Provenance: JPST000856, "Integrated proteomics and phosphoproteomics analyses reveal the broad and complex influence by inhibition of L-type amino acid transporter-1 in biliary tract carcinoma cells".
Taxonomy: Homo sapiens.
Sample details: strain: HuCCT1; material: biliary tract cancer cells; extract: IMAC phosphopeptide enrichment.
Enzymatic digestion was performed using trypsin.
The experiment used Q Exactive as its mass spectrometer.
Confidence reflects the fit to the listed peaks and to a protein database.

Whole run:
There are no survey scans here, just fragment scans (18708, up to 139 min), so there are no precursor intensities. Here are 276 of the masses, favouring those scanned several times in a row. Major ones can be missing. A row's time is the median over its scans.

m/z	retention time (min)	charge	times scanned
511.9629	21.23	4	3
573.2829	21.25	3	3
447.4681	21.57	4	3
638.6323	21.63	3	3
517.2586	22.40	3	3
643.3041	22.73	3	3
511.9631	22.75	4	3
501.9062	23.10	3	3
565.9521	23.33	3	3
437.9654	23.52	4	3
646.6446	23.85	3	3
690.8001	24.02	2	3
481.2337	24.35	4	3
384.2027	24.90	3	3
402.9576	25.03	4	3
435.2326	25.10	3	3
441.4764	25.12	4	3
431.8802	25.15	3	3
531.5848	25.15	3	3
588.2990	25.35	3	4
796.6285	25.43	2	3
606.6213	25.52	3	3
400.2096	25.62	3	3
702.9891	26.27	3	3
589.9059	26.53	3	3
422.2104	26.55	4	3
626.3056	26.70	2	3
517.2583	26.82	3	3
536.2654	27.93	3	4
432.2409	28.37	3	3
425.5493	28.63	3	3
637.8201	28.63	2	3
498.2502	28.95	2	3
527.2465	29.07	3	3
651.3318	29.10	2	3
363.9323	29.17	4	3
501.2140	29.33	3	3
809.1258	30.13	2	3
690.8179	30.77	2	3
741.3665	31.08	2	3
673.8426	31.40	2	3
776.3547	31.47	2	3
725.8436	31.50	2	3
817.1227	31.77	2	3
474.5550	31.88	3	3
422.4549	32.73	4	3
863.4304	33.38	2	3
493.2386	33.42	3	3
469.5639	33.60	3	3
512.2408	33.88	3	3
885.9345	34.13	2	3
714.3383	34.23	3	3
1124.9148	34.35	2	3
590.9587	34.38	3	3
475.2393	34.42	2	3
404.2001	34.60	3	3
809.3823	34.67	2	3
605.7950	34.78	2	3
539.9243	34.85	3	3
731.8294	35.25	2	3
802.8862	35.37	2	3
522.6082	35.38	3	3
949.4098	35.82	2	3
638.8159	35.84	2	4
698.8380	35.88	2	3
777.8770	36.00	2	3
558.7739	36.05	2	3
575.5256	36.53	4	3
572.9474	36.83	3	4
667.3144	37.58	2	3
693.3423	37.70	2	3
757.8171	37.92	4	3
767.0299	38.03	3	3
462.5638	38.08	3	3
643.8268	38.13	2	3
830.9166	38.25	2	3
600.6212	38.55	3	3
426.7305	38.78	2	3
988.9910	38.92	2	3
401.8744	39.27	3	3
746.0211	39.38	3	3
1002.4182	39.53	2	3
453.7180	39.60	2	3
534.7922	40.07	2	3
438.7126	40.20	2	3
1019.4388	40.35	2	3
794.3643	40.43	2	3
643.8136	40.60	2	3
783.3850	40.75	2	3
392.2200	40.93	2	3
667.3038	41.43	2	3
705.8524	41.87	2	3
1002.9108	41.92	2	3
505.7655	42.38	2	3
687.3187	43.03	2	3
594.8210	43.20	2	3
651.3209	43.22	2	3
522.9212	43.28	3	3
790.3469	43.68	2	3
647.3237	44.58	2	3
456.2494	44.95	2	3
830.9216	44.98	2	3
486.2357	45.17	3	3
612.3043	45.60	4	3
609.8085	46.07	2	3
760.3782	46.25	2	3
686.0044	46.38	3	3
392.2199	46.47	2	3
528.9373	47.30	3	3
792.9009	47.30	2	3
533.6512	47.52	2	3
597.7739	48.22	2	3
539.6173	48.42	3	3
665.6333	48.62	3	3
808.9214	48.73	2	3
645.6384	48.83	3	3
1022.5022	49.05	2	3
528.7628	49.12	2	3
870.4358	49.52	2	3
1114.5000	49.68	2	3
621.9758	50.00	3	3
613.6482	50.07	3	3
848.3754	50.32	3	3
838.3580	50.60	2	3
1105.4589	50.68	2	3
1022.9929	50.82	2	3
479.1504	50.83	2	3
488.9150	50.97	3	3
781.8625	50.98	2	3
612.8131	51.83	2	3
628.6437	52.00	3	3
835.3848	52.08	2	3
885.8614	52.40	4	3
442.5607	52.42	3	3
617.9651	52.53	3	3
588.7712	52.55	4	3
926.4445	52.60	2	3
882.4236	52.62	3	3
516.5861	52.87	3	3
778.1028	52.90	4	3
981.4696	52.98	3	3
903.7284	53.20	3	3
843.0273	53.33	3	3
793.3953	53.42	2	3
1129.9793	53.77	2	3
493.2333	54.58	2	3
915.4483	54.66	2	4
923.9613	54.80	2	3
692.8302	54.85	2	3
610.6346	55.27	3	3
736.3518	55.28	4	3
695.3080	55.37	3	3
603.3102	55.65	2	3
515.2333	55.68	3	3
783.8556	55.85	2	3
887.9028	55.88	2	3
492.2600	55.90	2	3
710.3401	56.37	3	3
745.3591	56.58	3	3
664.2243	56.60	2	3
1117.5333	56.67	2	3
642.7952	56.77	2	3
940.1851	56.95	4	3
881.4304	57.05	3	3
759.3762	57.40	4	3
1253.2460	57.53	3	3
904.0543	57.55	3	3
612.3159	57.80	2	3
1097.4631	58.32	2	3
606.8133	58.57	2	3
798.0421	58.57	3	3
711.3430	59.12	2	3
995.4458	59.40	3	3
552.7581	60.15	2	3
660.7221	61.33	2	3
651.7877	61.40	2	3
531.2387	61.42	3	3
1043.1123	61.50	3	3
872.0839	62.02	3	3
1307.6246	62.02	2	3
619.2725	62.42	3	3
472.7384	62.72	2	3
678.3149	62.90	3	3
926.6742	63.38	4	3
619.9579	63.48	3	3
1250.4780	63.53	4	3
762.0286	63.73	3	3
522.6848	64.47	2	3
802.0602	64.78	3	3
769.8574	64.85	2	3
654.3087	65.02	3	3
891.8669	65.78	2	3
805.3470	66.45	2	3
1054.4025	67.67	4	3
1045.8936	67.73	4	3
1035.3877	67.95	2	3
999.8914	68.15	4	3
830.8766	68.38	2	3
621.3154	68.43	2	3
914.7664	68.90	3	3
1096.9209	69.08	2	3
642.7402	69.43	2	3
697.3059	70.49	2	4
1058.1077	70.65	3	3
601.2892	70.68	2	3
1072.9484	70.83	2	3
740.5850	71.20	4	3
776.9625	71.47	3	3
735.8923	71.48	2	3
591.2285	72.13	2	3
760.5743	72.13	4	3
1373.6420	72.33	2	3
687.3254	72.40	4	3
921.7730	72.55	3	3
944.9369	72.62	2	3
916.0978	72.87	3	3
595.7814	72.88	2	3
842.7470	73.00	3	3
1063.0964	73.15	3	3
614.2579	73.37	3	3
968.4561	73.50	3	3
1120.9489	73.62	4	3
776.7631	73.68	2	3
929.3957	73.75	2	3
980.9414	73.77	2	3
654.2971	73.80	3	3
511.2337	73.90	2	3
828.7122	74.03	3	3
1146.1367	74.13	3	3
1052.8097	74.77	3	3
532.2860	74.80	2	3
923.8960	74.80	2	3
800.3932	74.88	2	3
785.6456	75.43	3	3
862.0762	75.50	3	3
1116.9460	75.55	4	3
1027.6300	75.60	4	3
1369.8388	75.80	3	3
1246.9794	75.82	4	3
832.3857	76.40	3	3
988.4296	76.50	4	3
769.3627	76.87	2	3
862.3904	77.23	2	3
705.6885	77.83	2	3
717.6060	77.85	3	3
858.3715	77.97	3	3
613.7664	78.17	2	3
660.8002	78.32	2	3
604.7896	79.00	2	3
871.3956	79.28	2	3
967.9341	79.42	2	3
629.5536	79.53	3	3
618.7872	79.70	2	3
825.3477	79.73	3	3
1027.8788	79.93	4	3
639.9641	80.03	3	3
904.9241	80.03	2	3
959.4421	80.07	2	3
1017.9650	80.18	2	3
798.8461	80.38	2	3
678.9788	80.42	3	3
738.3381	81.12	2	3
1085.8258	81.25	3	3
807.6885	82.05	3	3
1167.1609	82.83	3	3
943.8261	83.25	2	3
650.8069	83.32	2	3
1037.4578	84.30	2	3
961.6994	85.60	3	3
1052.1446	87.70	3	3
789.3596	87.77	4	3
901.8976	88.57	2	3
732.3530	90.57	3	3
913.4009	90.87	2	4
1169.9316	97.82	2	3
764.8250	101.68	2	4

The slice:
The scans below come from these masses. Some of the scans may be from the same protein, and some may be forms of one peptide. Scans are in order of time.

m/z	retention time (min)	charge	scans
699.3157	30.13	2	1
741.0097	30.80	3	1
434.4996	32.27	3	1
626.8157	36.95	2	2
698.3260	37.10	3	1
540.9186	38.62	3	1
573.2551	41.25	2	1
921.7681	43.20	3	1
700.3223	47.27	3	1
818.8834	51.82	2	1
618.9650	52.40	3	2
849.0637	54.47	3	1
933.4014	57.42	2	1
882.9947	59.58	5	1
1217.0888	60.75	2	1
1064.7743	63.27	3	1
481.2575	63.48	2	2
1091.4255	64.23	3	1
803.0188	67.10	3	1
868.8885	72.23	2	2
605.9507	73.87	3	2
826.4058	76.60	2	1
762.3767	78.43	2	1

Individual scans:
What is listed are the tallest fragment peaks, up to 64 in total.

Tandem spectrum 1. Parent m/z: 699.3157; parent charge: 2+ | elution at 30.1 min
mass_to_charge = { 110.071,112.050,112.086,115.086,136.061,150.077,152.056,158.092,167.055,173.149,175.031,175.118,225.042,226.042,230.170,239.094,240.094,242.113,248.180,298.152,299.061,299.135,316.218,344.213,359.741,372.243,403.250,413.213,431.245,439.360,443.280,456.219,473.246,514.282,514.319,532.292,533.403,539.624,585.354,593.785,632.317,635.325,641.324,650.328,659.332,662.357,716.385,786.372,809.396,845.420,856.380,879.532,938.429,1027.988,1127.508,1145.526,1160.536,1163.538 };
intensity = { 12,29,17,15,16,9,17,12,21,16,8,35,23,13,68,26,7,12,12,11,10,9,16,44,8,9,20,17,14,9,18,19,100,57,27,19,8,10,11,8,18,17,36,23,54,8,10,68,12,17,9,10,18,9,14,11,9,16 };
Best candidate: (+229.16)-NST(+79.97)PSEPGSGR
Match probability: 95%
Source protein: Hepatoma-derived growth factor (HDGF, P51858)
Peak identities:
473.25 y5+
230.17 intact tag
786.37 y8+
514.28 b3-H3PO4+
344.21 b1+
175.12 y1+
650.33 prec-H3PO4++
403.25 a2+
456.22 y5-NH3+
112.09 R-NH3 immonium
316.22 a1+
431.25 b2+
158.09 y1-NH3+
242.11 int(PGS)
299.14 int(PGSG)

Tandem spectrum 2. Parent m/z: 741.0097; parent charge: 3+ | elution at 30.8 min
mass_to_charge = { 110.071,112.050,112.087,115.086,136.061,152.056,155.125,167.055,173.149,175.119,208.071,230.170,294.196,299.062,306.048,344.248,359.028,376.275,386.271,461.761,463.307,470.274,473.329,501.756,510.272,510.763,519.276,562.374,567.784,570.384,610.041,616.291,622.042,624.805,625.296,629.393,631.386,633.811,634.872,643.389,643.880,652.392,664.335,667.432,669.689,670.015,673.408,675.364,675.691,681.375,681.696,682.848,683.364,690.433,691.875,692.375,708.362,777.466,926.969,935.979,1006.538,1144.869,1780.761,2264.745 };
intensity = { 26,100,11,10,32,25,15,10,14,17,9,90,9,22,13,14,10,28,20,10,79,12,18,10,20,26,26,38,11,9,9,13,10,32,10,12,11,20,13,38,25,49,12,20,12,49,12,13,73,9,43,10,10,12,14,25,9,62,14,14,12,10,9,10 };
Best candidate: (+229.16)-RSRSHS(+79.97)DNDS(+79.97)QVSK(+229.16)
Match probability: 80%
Alternative assignments: (+229.16)-RSRS(+79.97)HSDNDS(+79.97)QVSK(+229.16) [10%]; (+229.16)-RS(+79.97)RSHSDNDS(+79.97)QVSK(+229.16) [5%]
Source protein: a variant or close relative of Serine/arginine-rich splicing factor 10 (SRSF10, O75494)
Peak identities (best match):
230.17 intact tag
463.31 y2+
562.37 y3+
376.28 y1+
110.07 H immonium
519.28 b7-H3PO4++
633.81 b9-H3PO4++
386.27 b1+
690.43 y4+
673.41 y4-NH3+
112.09 R-NH3 immonium
461.76 b6-H3PO4++

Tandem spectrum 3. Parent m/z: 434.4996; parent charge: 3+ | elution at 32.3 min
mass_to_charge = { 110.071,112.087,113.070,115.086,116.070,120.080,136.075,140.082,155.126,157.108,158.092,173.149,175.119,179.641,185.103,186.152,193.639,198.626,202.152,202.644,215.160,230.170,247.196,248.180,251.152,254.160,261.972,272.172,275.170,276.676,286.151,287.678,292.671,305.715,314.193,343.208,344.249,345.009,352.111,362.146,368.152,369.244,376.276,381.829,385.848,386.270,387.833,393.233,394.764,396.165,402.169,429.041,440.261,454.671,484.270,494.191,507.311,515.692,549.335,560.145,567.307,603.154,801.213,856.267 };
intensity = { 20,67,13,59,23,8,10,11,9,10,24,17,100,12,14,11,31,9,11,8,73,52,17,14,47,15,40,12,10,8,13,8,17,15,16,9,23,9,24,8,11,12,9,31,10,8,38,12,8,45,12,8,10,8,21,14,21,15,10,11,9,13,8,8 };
Best candidate: no confident match

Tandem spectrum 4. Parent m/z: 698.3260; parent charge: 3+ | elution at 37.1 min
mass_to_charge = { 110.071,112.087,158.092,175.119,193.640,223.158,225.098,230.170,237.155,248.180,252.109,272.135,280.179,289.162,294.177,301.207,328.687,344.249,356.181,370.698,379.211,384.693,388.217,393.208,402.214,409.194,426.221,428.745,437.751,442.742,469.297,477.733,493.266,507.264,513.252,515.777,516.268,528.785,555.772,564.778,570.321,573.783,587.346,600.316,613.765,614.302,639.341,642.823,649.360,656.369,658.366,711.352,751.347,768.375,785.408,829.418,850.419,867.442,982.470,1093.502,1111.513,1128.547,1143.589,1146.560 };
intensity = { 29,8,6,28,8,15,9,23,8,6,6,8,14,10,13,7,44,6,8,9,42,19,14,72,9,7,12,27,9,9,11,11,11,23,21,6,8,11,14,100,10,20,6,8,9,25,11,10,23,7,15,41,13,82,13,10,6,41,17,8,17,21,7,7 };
Best candidate: (+229.16)-RSNS(+79.97)EVEDVGPTSHNR
Match probability: 99%
Source protein: Probable ATP-dependent RNA helicase DDX10 (DDX10, Q13206)
Peak identities:
564.78 b8-H3PO4++
768.38 y7+
393.21 b5-H3PO4++
328.69 b4-H3PO4++
711.35 y6+
867.44 y8+
110.07 H immonium
175.12 y1+
614.30 y5+
507.26 b7-H3PO4++
230.17 intact tag
513.25 y4+
1128.55 b8-H3PO4+
384.69 y7++
785.41 b5-H3PO4+
751.35 y7-NH3+
294.18 b3++
426.22 y3+
570.32 b3-NH3+
642.82 b10-H3PO4++
289.16 y2+
225.10 int(SH)
613.77 b8++
442.74 b6-H3PO4++
237.16 b2++
356.18 y6++
272.14 y2-NH3+
193.64 b1++
112.09 R-NH3 immonium
409.19 y3-NH3+
656.37 b4-H3PO4+
850.42 y8-NH3+
158.09 y1-NH3+
587.35 b3+
252.11 int(HN)

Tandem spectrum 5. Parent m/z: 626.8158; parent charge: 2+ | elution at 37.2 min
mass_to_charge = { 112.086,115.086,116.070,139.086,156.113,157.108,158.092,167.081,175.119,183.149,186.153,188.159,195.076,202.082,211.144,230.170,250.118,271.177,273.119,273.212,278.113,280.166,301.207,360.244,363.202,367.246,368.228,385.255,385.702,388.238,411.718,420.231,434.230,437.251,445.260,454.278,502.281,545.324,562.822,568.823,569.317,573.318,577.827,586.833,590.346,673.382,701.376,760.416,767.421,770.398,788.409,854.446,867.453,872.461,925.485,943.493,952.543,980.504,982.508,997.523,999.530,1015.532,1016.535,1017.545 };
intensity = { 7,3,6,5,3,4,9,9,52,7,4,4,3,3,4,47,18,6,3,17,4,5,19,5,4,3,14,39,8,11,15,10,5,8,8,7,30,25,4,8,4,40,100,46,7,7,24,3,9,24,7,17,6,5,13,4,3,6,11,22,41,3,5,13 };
Best candidate: (+229.16)-ASGGAQS(+79.97)PLR
Match probability: 99%
Source protein: Ankyrin repeat domain-containing protein 54 (ANKRD54, Q6NXT1)
Peak identities:
577.83 prec-H3PO4++
175.12 y1+
230.17 intact tag
573.32 b5+
385.26 y3+
502.28 b4+
545.32 a5+
770.40 b7-H3PO4+
701.38 b6+
301.21 b1+
854.45 y9-H3PO4+
273.21 a1+
368.23 y3-NH3+
388.24 b2+
767.42 y8-H3PO4+
158.09 y1-NH3+
445.26 b3+
183.15 int(PL-CO)
673.38 a6+
454.28 y4-H3PO4+
112.09 R-NH3 immonium
867.45 b8-H3PO4+
271.18 y2-NH3+
360.24 a2+
157.11 y1-H2O+
211.14 int(PL)
367.25 y3-H2O+
202.08 int(SGG)
273.12 int(SGGA)

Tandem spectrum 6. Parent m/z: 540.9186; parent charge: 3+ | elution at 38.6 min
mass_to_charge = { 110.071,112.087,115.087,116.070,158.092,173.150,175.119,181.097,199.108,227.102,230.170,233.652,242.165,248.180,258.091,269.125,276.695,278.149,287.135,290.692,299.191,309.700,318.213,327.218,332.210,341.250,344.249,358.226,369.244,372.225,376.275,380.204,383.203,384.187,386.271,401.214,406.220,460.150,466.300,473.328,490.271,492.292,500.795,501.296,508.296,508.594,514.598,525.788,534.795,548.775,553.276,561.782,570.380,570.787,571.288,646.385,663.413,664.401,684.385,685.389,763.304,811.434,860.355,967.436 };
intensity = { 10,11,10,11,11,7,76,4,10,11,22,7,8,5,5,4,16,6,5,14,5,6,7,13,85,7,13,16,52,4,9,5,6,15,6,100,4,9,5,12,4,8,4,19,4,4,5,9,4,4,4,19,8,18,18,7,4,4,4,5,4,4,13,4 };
Best candidate: (+229.16)-RPPT(+79.97)PC(+57.02)SDPER
Match probability: 99%
Source protein: HIRA-interacting protein 3 (HIRIP3, Q9BW71)
Peak identities:
401.21 y3+
332.21 b4-H3PO4++
175.12 y1+
230.17 intact tag
561.78 b8-H3PO4++
384.19 y3-NH3+
290.69 b3++
860.36 y7+
112.09 R-NH3 immonium
227.10 int(PE)
158.09 y1-NH3+
199.11 int(PE-CO)
460.15 int(PC(+57.02)SD)
242.17 b2++
233.65 b2-NH3++
383.20 y3-H2O+
386.27 b1+
466.30 b2-NH3+
258.09 int(PC(+57.02))
287.14 y2-NH3+
763.30 y6+
663.41 b4-H3PO4+

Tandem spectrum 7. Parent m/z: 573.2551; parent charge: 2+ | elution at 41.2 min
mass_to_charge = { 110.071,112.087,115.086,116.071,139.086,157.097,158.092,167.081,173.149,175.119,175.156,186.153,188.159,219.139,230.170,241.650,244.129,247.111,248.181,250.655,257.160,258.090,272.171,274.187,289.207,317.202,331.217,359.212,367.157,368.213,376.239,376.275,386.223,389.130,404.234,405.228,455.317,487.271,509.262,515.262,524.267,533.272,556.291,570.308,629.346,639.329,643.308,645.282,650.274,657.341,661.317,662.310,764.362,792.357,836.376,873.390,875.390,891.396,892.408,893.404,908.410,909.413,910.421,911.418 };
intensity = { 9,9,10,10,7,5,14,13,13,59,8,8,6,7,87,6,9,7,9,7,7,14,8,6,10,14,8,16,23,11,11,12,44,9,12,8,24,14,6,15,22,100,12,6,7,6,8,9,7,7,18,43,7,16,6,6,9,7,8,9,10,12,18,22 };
Best candidate: (+229.16)-SS(+79.97)PC(+57.02)MVR
Match probability: 99%
Source protein: E3 ubiquitin-protein ligase CBL-B (CBLB, Q13191)
Peak identities:
230.17 intact tag
175.12 y1+
386.22 b2-H3PO4+
662.31 y5+
524.27 prec-H3PO4++
158.09 y1-NH3+
317.20 b1+
289.21 a1+
112.09 R-NH3 immonium
389.13 int(PC(+57.02)M)
645.28 y5-NH3+
405.23 y3+
643.31 b4-H3PO4+
257.16 y2-NH3+
274.19 y2+

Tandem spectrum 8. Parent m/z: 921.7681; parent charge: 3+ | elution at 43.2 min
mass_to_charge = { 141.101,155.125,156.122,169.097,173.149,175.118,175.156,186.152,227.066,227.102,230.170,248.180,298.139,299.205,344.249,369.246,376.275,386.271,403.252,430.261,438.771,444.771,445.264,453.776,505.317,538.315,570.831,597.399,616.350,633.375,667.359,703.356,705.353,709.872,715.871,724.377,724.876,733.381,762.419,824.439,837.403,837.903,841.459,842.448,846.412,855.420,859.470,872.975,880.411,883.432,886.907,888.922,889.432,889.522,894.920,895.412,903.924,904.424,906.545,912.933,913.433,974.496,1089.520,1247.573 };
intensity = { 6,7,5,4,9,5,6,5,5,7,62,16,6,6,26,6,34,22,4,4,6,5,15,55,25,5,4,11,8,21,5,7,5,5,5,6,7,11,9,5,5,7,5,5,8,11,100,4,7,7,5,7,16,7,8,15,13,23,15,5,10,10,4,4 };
Best candidate: (+229.16)-RPRPST(+79.97)PAEEDEDDPEQEK(+229.16)
Match probability: 55%
Alternative assignments: (+229.16)-RPRPS(+79.97)TPAEEDEDDPEQEK(+229.16) [40%]
Source protein: Histone-lysine N-methyltransferase SETD1A (SETD1A, O15047)
Peak identities (best match):
859.47 y5+
230.17 intact tag
453.78 b6-H3PO4++
376.28 y1+
505.32 y2+
904.42 b14-H3PO4++ iso1
386.27 b1+
633.38 y3+
906.55 b6-H3PO4+
903.92 b14-H3PO4++
974.50 y6+
762.42 y4+
616.35 y3-NH3+
846.41 b13-H3PO4++
724.88 b11-H3PO4++ iso1
227.10 int(PE)
724.38 b11-H3PO4++
298.14 int(PAE)
141.10 int(PA-CO)
842.45 y5-NH3+
841.46 y5-H2O+
403.25 b5-H2O++
169.10 int(PA)
1089.52 y7+

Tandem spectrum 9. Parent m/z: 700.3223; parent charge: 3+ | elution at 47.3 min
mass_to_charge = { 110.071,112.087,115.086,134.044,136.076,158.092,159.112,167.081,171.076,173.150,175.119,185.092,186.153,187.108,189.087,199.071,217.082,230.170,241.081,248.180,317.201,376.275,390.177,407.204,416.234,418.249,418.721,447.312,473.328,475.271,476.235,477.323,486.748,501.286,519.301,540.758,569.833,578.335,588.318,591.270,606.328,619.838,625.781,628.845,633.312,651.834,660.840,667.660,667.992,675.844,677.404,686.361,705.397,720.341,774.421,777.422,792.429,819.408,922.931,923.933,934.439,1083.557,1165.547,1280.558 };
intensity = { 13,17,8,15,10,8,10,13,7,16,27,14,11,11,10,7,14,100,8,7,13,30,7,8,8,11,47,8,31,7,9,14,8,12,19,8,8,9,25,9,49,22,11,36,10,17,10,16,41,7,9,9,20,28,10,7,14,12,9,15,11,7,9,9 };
Best candidate: (+229.16)-STTSVSEEDVSSRYS(+79.97)R
Match probability: 70%
Alternative assignments: (+229.16)-STTSVSEEDVS(+79.97)SRYSR [20%]; (+229.16)-STTSVSEEDVSS(+79.97)RYSR [10%]
Source protein: PRKC apoptosis WT1 regulator protein (PAWR, Q96IZ0)
Peak identities (best match):
230.17 intact tag
606.33 b4+
418.72 y7-H3PO4++
175.12 y1+
588.32 b4-H2O+
705.40 b5+
519.30 b3+
112.09 R-NH3 immonium
667.66 prec-H3PO4+++
792.43 b6+
317.20 b1+
501.29 b3-H2O+
418.25 b2+
774.42 b6-H2O+
136.08 Y immonium
476.24 y8-H3PO4++
1165.55 b9+
677.40 a5+
578.34 a4+
407.20 y3-H3PO4+
158.09 y1-NH3+
540.76 y9-H3PO4++

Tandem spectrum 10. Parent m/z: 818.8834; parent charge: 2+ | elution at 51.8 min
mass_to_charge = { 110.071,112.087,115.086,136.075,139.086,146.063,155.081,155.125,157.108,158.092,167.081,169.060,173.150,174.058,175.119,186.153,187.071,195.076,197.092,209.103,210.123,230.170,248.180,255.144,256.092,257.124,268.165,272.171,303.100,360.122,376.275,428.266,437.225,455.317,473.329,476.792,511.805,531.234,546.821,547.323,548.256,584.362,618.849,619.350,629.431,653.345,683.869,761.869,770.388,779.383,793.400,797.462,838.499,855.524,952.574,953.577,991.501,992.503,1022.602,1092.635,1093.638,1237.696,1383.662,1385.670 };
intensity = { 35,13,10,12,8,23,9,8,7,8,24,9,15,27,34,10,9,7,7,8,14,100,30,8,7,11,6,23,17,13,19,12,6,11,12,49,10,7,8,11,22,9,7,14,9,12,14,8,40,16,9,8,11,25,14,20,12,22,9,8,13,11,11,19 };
Best candidate: (+42.01)-MEGSAS(+79.97)PPEK(+229.16)PR
Match probability: 99%
Source protein: Proton-coupled folate transporter (SLC46A1, Q96NT5)
Peak identities:
230.17 intact tag
476.79 y6++
175.12 y1+
174.06 b1+
855.52 y5+
146.06 a1+
272.17 y2+
303.10 b2+
952.57 y6+
360.12 b3+
112.09 R-NH3 immonium
838.50 y5-NH3+
629.43 y3+
584.36 int(PEK(+229.16))
546.82 y8-H3PO4++
158.09 y1-NH3+
1092.64 y8-H3PO4+
255.14 y2-NH3+
618.85 y10-H3PO4++
157.11 y1-H2O+

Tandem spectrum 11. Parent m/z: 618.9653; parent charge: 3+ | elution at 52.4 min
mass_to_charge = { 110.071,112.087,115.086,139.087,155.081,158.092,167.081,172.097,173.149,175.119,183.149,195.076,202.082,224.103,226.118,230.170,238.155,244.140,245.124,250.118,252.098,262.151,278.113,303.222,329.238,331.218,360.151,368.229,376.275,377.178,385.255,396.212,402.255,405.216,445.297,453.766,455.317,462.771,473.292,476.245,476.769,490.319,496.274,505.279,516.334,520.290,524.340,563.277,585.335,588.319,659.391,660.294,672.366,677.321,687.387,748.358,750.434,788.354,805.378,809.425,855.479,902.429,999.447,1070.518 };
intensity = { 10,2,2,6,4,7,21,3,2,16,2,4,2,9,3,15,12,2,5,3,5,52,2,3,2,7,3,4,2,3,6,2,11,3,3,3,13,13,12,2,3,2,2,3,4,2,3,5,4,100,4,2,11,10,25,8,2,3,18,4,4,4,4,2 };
Best candidate: (+229.16)-TAADVVS(+79.97)PGANSVDSR
Match probability: 99%
Source protein: OTU domain-containing protein 4 (OTUD4, Q01804)
Peak identities:
588.32 b4+
262.15 y2+
687.39 b5+
805.38 y8+
175.12 y1+
230.17 intact tag
473.29 b3+
402.26 b2+
677.32 y6+
748.36 y7+
158.09 y1-NH3+
331.22 b1+
563.28 y5+
245.12 y2-NH3+
855.48 b7-H3PO4+
155.08 int(PG)
902.43 y9+
659.39 a5+
377.18 y3+
788.35 y8-NH3+
303.22 a1+
226.12 int(PGA)
360.15 y3-NH3+
445.30 a3+
1070.52 y11-H3PO4+
660.29 y6-NH3+
112.09 R-NH3 immonium
476.25 y4+
244.14 y2-H2O+
202.08 int(NS)

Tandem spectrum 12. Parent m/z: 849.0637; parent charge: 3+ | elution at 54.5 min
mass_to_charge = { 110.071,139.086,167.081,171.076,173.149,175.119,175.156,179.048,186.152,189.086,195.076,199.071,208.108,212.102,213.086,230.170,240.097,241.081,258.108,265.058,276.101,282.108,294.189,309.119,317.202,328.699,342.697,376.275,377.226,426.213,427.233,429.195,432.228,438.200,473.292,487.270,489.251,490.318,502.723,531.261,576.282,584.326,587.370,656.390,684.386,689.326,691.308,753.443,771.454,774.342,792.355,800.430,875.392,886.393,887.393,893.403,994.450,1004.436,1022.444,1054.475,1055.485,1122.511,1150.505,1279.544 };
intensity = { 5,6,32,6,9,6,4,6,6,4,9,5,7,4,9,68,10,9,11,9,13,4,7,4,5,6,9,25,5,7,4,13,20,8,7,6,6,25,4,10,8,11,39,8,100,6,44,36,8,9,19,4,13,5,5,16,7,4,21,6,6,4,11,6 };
Best candidate: (+229.16)-SDGSDTTEQESTNLPS(+79.97)PNK(+229.16)
Match probability: 99%
Source protein: Very large A-kinase anchor protein (CRYBG3, Q68DQ2)
Peak identities:
230.17 intact tag
691.31 b5+
587.37 y3+
753.44 y5-H3PO4+
376.28 y1+
490.32 y2+
1022.44 b8+
432.23 b2+
792.36 b6+
893.40 b7+
875.39 b7-H2O+
258.11 int(EQ)
1150.51 b9+
531.26 y7-NH3++
240.10 int(EQ-H2O)
265.06 int(PS(+79.97))
774.34 b6-H2O+
576.28 b4+
656.39 y4-H3PO4+
473.29 y2-NH3+
994.45 a8+
426.21 y5++
294.19 y3++
171.08 int(ST-H2O)
1279.54 b10+
489.25 b3+
328.70 y4-H3PO4++
689.33 y10-H2O++
317.20 b1+
377.23 y5-H3PO4++
1122.51 a9+
1004.44 b8-H2O+
212.10 int(PN)
189.09 int(ST)

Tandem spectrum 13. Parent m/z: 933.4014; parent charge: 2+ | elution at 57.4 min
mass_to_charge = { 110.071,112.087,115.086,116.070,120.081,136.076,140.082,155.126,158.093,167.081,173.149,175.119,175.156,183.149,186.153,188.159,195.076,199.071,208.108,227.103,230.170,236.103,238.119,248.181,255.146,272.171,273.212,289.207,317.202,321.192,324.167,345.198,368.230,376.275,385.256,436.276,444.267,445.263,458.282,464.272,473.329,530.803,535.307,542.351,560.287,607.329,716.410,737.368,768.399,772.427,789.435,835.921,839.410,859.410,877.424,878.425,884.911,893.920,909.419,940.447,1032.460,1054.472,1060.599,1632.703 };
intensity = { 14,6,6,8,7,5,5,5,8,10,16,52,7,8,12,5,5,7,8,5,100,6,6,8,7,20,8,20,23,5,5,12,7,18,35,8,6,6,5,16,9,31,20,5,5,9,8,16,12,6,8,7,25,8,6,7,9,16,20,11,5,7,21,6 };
Best candidate: (+229.16)-SFASDGDSGTC(+57.02)S(+79.97)PLR
Match probability: 75%
Alternative assignments: (+229.16)-SFASDGDS(+79.97)GTC(+57.02)SPLR [15%]; (+229.16)-SFASDGDSGT(+79.97)C(+57.02)SPLR [5%]
Source protein: Alpha-adducin (ADD1, P35611)
Peak identities (best match):
230.17 intact tag
175.12 y1+
385.26 y3+
317.20 b1+
909.42 b7+
289.21 a1+
535.31 b3+
737.37 b5+
464.27 b2+
436.28 a2+
158.09 y1-NH3+
859.41 y8-H3PO4+
368.23 y3-NH3+
120.08 F immonium
112.09 R-NH3 immonium

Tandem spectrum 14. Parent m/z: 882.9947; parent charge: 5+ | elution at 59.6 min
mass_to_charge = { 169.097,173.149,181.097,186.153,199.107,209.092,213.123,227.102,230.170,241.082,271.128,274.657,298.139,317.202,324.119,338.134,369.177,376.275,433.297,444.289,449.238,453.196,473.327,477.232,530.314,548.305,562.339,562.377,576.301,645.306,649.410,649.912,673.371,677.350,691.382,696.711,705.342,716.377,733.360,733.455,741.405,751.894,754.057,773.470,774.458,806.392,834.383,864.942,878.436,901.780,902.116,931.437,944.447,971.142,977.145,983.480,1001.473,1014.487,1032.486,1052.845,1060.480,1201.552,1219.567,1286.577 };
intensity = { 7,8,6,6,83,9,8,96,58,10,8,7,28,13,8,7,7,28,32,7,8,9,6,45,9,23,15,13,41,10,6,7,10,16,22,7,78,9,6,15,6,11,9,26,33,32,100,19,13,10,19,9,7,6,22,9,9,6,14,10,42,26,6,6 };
Best candidate: (+229.16)-SC(+57.02)VEEPEPEPEAAEGDGDK(+229.16)K(+229.16)GNAEGS(+79.97)S(+79.97)DEEGK(+229.16) picked at isotope +1
Match probability: 65%
Alternative assignments: (+229.16)-SC(+57.02)VEEPEPEPEAAEGDGDK(+229.16)K(+229.16)GN(+0.98)AEGS(+79.97)S(+79.97)DEEGK(+229.16) [25%]
Source protein: Hepatoma-derived growth factor (HDGF, P51858)
Peak identities (best match):
834.38 b5+
705.34 b4+
230.17 intact tag
477.23 b2+
1060.48 b7+
576.30 b3+
433.30 y2+
806.39 a5+
298.14 int(PEA)
376.28 y1+
548.31 a3+
691.38 y4+
677.35 a4+
562.34 y3+
1032.49 a7+
317.20 b1+
673.37 y4-H2O+
530.31 int(GDK(+229.16))
931.44 b6+
453.20 int(EPEP)
449.24 a2+
369.18 int(PEAA)
1219.57 y16-NH3++
1286.58 b9+

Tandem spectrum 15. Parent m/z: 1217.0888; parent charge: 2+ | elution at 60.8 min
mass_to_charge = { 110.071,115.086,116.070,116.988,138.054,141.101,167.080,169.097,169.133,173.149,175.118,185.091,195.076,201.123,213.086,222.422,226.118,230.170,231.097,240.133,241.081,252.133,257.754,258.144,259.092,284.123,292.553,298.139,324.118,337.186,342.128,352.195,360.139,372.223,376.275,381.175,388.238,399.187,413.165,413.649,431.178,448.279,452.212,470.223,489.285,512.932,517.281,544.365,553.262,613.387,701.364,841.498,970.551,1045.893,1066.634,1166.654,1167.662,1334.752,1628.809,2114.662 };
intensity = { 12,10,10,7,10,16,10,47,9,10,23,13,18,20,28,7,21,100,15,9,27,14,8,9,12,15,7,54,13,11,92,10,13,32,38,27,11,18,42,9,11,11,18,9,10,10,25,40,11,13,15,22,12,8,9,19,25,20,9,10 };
Best candidate: no confident match

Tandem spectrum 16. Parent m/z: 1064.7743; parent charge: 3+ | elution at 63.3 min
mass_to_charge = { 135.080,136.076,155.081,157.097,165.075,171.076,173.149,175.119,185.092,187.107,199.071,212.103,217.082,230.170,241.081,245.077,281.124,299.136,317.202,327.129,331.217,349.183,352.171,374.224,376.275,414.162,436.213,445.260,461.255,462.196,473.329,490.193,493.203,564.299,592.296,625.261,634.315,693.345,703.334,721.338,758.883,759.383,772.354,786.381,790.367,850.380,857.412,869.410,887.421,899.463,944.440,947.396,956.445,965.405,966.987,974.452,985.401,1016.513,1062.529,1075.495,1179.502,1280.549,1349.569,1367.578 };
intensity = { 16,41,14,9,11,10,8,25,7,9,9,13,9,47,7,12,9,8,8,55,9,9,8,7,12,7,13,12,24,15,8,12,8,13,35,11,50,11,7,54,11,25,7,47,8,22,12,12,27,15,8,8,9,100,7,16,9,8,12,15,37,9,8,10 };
Best candidate: (+229.16)-SGSMEEDVDTSPGGDYYTSPSS(+79.97)PTSSSR
Match probability: 99%
Source protein: Nuclear factor 1 C-type (NFIC, P08651)
Peak identities:
965.41 b7+
327.13 int(PGGD)
721.34 b5+
634.32 y6+
230.17 intact tag
136.08 Y immonium
1179.50 b9+
592.30 b4+
887.42 y9-H3PO4+
175.12 y1+
461.26 b3+
850.38 b6+
974.45 y10-H3PO4+
1075.50 y11-H3PO4+
155.08 int(PG)
436.21 y4+
212.10 int(PGG)
564.30 a4+
245.08 int(ED)
490.19 int(PGGDY)
693.35 a5+
1367.58 b11+
349.18 y3+
199.07 int(DT-H2O)
1280.55 b10+
985.40 y9+
217.08 int(DT)
157.10 int(SP-CO)
299.14 int(SPGG)
352.17 y7-H3PO4++
493.20 y9++
947.40 b7-H2O+
790.37 y8-H3PO4+
1349.57 b11-H2O+
317.20 b1+
185.09 int(SP)
703.33 b5-H2O+
374.22 b2+

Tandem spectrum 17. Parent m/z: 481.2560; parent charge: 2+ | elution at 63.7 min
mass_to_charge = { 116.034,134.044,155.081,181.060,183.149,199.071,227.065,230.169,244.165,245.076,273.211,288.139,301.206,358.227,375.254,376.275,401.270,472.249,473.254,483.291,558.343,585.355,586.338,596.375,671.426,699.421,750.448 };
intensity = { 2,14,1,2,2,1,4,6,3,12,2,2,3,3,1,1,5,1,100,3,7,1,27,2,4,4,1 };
Best candidate: (+229.16)-AGDLLED
Match probability: 99%
Source protein: Hepatoma-derived growth factor (HDGF, P51858)
Peak identities:
473.25 b3+
586.34 b4+
134.04 y1+
245.08 y2-H2O+
558.34 a4+
230.17 intact tag
671.43 a5+
699.42 b5+
358.23 b2+
301.21 b1+
273.21 a1+
116.03 y1-H2O+
472.25 prec-H2O++

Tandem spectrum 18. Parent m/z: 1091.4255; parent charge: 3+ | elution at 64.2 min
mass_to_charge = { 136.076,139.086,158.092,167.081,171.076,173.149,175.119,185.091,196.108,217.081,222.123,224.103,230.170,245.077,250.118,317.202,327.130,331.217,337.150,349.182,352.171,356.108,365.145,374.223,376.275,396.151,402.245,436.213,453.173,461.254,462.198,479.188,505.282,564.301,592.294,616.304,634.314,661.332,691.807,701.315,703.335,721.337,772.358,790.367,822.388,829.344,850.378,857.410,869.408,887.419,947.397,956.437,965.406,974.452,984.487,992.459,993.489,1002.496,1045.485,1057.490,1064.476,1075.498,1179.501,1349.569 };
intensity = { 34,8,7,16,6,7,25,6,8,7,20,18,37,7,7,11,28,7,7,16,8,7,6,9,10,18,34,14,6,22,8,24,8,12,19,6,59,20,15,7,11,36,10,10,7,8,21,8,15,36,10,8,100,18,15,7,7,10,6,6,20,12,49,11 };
Against scan 16, this peptide measures about 79.95 Da heavier. The peaks in common include scan 16's b5+, b6+, b7+, b9+, y1+, y3+, y4+ and y6+.
Best candidate: (+229.16)-SGSMEEDVDTS(+79.97)PGGDYYTSPSS(+79.97)PTSSSR
Match probability: 75%
Alternative assignments: (+229.16)-SGSMEEDVDTSPGGDY(+79.97)YTSPSS(+79.97)PTSSSR [10%]; (+229.16)-SGSMEEDVDT(+79.97)SPGGDYYTSPSS(+79.97)PTSSSR [5%]; (+229.16)-SGSMEEDVDTSPGGDYY(+79.97)TSPSS(+79.97)PTSSSR [5%]
Source protein: Nuclear factor 1 C-type (NFIC, P08651)
Peak identities (best match):
965.41 b7+
634.31 y6+
1179.50 b9+
230.17 intact tag
721.34 b5+
887.42 y9-H3PO4+
136.08 Y immonium
327.13 int(PGGD)
175.12 y1+
461.25 b3+
850.38 b6+
1064.48 b8+
592.29 b4+
974.45 y10-H3PO4+
167.08 int(SP-H2O)
349.18 y3+
436.21 y4+
1075.50 y11-H3PO4+
564.30 a4+
317.20 b1+
1349.57 b11-H3PO4+
947.40 b7-H2O+
790.37 y8-H3PO4+
374.22 b2+
352.17 y7-H3PO4++
701.32 y13-H3PO4++
245.08 int(ED)
822.39 a6+
217.08 int(DT)
158.09 y1-NH3+
616.30 y6-H2O+
185.09 int(SP)

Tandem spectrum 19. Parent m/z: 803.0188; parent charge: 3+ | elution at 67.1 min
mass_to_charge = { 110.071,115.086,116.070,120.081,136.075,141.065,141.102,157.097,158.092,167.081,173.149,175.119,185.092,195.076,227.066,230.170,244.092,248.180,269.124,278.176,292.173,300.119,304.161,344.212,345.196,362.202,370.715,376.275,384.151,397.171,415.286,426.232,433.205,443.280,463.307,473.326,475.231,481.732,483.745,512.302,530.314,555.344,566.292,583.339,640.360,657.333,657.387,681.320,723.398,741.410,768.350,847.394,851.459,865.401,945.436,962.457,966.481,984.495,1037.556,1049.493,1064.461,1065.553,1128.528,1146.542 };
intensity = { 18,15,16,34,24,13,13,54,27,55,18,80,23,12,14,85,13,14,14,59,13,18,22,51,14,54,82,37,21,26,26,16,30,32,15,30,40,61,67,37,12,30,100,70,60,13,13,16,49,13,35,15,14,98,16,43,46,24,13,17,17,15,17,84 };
Best candidate: (+229.16)-NVS(+79.97)AGT(+79.97)QDVPSPPSDYVER
Match probability: 85%
Alternative assignments: (+229.16)-NVS(+79.97)AGTQDVPS(+79.97)PPSDYVER [15%]
Source protein: Occludin (OCLN, Q16625)
Peak identities (best match):
566.29 y4+
865.40 y7+
230.17 intact tag
1146.54 y10+
175.12 y1+
583.34 b4-H3PO4+
481.73 y8++
640.36 b5-H3PO4+
167.08 int(PS-H2O)
157.10 int(PS-CO)
344.21 b1+
962.46 y8+
512.30 b3-H3PO4+
768.35 y6+
443.28 b2+
433.21 y7++
158.09 y1-NH3+
397.17 int(PPSD)
415.29 a2+
136.08 Y immonium
185.09 int(PS)
304.16 y2+
300.12 int(PSD)
1128.53 y10-H2O+
1064.46 b8-H3PO4+
1049.49 y9+
681.32 b4+
945.44 y8-NH3+
847.39 y7-H2O+
244.09 int(QD)

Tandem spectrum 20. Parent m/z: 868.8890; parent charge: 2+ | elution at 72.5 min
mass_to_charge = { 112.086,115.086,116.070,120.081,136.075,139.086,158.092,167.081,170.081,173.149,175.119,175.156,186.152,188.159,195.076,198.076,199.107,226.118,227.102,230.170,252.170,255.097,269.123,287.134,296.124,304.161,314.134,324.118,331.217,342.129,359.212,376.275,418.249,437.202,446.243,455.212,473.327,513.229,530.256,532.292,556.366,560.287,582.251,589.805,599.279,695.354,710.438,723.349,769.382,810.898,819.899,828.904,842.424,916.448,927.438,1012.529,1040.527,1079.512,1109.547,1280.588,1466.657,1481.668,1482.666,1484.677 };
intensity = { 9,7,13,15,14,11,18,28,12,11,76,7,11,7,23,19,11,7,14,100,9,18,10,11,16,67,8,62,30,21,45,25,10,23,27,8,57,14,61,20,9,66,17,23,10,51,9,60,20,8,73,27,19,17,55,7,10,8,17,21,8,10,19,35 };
Best candidate: (+229.16)-ESNYFGLS(+79.97)PEER
Match probability: 99%
Source protein: OTU domain-containing protein 4 (OTUD4, Q01804)
Peak identities:
230.17 intact tag
175.12 y1+
819.90 prec-H3PO4++
304.16 y2+
560.29 b3+
530.26 y4+
723.35 b4+
927.44 b6+
695.35 a4+
359.21 b1+
331.22 a1+
446.24 b2+
1280.59 y11-H3PO4+
769.38 y7-H3PO4+
532.29 a3+
158.09 y1-NH3+
916.45 y8-H3PO4+
1109.55 b8-H3PO4+
120.08 F immonium
227.10 int(PE)
136.08 Y immonium
513.23 y4-NH3+
199.11 int(PE-CO)
287.13 y2-NH3+
418.25 a2+
1040.53 b7+
599.28 y5-H3PO4+
112.09 R-NH3 immonium
1079.51 y9-H3PO4+
1012.53 a7+

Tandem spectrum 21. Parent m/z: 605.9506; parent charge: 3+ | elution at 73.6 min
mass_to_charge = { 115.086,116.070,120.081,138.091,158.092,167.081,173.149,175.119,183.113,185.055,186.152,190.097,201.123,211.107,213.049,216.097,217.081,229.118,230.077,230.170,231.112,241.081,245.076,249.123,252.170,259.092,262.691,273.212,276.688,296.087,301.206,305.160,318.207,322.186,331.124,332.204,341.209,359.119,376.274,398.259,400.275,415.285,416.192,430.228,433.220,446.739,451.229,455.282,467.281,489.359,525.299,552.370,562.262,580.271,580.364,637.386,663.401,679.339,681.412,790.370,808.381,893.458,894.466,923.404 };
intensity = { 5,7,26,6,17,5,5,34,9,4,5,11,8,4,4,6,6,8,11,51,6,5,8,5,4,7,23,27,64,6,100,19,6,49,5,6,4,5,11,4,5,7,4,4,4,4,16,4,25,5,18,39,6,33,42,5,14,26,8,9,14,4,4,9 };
Best candidate: (+229.16)-APS(+79.97)LTNDEVEEFR
Match probability: 98%
Source protein: Probable ATP-dependent RNA helicase DDX10 (DDX10, Q13206)
Peak identities:
301.21 b1+
230.17 intact tag
322.19 y2+
580.36 b4-H3PO4+
175.12 y1+
580.27 y4+
273.21 a1+
679.34 y5+
120.08 F immonium
467.28 b3-H3PO4+
305.16 y2-NH3+
158.09 y1-NH3+
451.23 y3+
808.38 y6+
230.08 int(ND)
923.40 y7+
790.37 y6-H2O+
681.41 b5-H3PO4+
229.12 int(EV)
245.08 int(DE)
201.12 int(EV-CO)
259.09 int(EE)
562.26 y4-H2O+
216.10 int(TN)
217.08 int(DE-CO)
359.12 int(NDE)
331.12 int(TND)
241.08 int(EE-H2O)
211.11 int(EV-H2O)
433.22 y3-H2O+
398.26 b2+

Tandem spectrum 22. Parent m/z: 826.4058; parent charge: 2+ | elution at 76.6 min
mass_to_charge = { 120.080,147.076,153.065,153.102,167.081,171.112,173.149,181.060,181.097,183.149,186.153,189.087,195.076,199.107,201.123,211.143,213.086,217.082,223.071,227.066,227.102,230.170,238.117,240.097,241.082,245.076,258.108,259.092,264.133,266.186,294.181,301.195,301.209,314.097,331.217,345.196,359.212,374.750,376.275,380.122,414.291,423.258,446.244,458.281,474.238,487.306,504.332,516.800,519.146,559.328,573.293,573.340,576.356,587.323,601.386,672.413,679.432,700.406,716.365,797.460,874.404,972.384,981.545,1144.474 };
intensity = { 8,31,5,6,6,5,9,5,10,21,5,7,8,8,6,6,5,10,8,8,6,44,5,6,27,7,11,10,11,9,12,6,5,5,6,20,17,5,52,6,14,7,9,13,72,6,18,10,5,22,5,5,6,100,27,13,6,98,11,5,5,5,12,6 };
Best candidate: (+229.16)-DEILPTT(+79.97)PISEQ
Match probability: 75%
Alternative assignments: (+229.16)-DEILPT(+79.97)TPISEQ [20%]
Source protein: Small ribosomal subunit protein uS3 (RPS3, P23396)
Peak identities (best match):
587.32 b3+
700.41 b4+
474.24 b2+
230.17 intact tag
147.08 y1+
559.33 a3+
183.15 int(LP-CO)
345.20 b1+
672.41 a4+
981.55 b7-H3PO4+
258.11 y2-H2O+
181.10 int(PT-H2O)
259.09 y2-NH3+
217.08 int(SE)
446.24 a2+
199.11 int(PT)
189.09 int(SE-CO)
201.12 int(IS)
211.14 int(LP)
380.12 int(PTT(+79.97))
573.29 y5+
797.46 b5+
171.11 int(PT-CO)

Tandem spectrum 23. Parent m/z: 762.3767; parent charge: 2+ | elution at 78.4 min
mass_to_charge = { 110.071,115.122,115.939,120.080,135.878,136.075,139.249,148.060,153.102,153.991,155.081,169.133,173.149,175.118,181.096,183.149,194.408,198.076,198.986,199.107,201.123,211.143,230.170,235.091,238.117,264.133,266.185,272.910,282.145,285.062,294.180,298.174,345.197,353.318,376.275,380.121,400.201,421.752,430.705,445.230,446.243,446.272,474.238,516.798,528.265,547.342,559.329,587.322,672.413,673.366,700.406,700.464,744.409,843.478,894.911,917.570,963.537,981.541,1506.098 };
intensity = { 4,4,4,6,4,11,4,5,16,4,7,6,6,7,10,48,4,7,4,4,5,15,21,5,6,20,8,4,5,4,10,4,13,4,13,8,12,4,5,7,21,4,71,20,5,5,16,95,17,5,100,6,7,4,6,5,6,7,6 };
Best candidate: (+229.16)-DEILPTT(+79.97)PISE
Match probability: 95%
Alternative assignments: (+229.16)-DEILPT(+79.97)TPISE [5%]
Source protein: Small ribosomal subunit protein uS3 (RPS3, P23396)
Peak identities (best match):
700.41 b4+
587.32 b3+
474.24 b2+
183.15 int(LP-CO)
230.17 intact tag
446.24 a2+
672.41 a4+
559.33 a3+
211.14 int(LP)
345.20 b1+
181.10 int(PT-H2O)
380.12 int(PTT(+79.97))
445.23 y4+
981.54 b7-H3PO4+
201.12 int(IS)
235.09 y2+
528.27 y5-H3PO4+
148.06 y1+
199.11 int(PT)
298.17 int(PIS)

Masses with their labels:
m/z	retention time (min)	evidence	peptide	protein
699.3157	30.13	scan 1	(+229.16)-NST(+79.97)PSEPGSGR	HDGF
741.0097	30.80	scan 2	(+229.16)-RSRSHS(+79.97)DNDS(+79.97)QVSK(+229.16) (site uncertain)	a variant or close relative of SRSF10
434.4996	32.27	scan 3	unassigned	-
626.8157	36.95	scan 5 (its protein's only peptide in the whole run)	(+229.16)-ASGGAQS(+79.97)PLR	ANKRD54 (rests on one peptide)
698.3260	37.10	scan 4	(+229.16)-RSNS(+79.97)EVEDVGPTSHNR	DDX10
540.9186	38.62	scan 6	(+229.16)-RPPT(+79.97)PC(+57.02)SDPER	HIRIP3
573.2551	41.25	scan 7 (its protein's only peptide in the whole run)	(+229.16)-SS(+79.97)PC(+57.02)MVR	CBLB (rests on one peptide)
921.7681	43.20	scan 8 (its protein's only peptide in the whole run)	(+229.16)-RPRPST(+79.97)PAEEDEDDPEQEK(+229.16) (site uncertain)	SETD1A (rests on one peptide)
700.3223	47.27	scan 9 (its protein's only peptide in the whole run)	(+229.16)-STTSVSEEDVSSRYS(+79.97)R (site uncertain)	PAWR (rests on one peptide)
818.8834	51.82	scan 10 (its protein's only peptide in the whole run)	(+42.01)-MEGSAS(+79.97)PPEK(+229.16)PR	SLC46A1 (rests on one peptide)
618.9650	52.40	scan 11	(+229.16)-TAADVVS(+79.97)PGANSVDSR	OTUD4
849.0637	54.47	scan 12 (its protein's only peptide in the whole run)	(+229.16)-SDGSDTTEQESTNLPS(+79.97)PNK(+229.16)	CRYBG3 (rests on one peptide)
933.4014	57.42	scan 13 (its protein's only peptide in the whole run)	(+229.16)-SFASDGDSGTC(+57.02)S(+79.97)PLR (site uncertain)	ADD1 (rests on one peptide)
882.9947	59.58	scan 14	(+229.16)-SC(+57.02)VEEPEPEPEAAEGDGDK(+229.16)K(+229.16)GNAEGS(+79.97)S(+79.97)DEEGK(+229.16) picked at isotope +1 (uncertain)	HDGF
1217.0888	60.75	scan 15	unassigned	-
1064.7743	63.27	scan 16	(+229.16)-SGSMEEDVDTSPGGDYYTSPSS(+79.97)PTSSSR	NFIC
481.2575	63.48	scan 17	(+229.16)-AGDLLED	HDGF
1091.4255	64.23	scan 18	(+229.16)-SGSMEEDVDTS(+79.97)PGGDYYTSPSS(+79.97)PTSSSR (site uncertain)	NFIC
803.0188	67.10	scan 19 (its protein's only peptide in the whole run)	(+229.16)-NVS(+79.97)AGT(+79.97)QDVPSPPSDYVER (site uncertain)	OCLN (rests on one peptide)
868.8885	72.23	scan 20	(+229.16)-ESNYFGLS(+79.97)PEER	OTUD4
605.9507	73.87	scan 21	(+229.16)-APS(+79.97)LTNDEVEEFR	DDX10
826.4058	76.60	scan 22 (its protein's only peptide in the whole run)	(+229.16)-DEILPTT(+79.97)PISEQ (site uncertain)	RPS3 (rests on one peptide)
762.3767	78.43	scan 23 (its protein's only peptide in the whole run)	(+229.16)-DEILPTT(+79.97)PISE (site uncertain)	RPS3 (rests on one peptide)

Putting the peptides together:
- Scans 1, 14 and 17: 3 peptides of Hepatoma-derived growth factor (HDGF, P51858). These scans cover residues 107-138, 158-164 and 198-208 of its 240 residues.
- Scans 4 and 21: 2 peptides of Probable ATP-dependent RNA helicase DDX10 (DDX10, Q13206). These scans cover residues 537-549 and 828-843 of its 875 residues.
- Scans 11 and 20: 2 peptides of OTU domain-containing protein 4 (OTUD4, Q01804). These scans cover residues 436-447 and 1000-1015 of its 1114 residues.
- Scans 22 and 23: 2 peptides of Small ribosomal subunit protein uS3 (RPS3, P23396). These scans cover residues 215-226 of its 243 residues.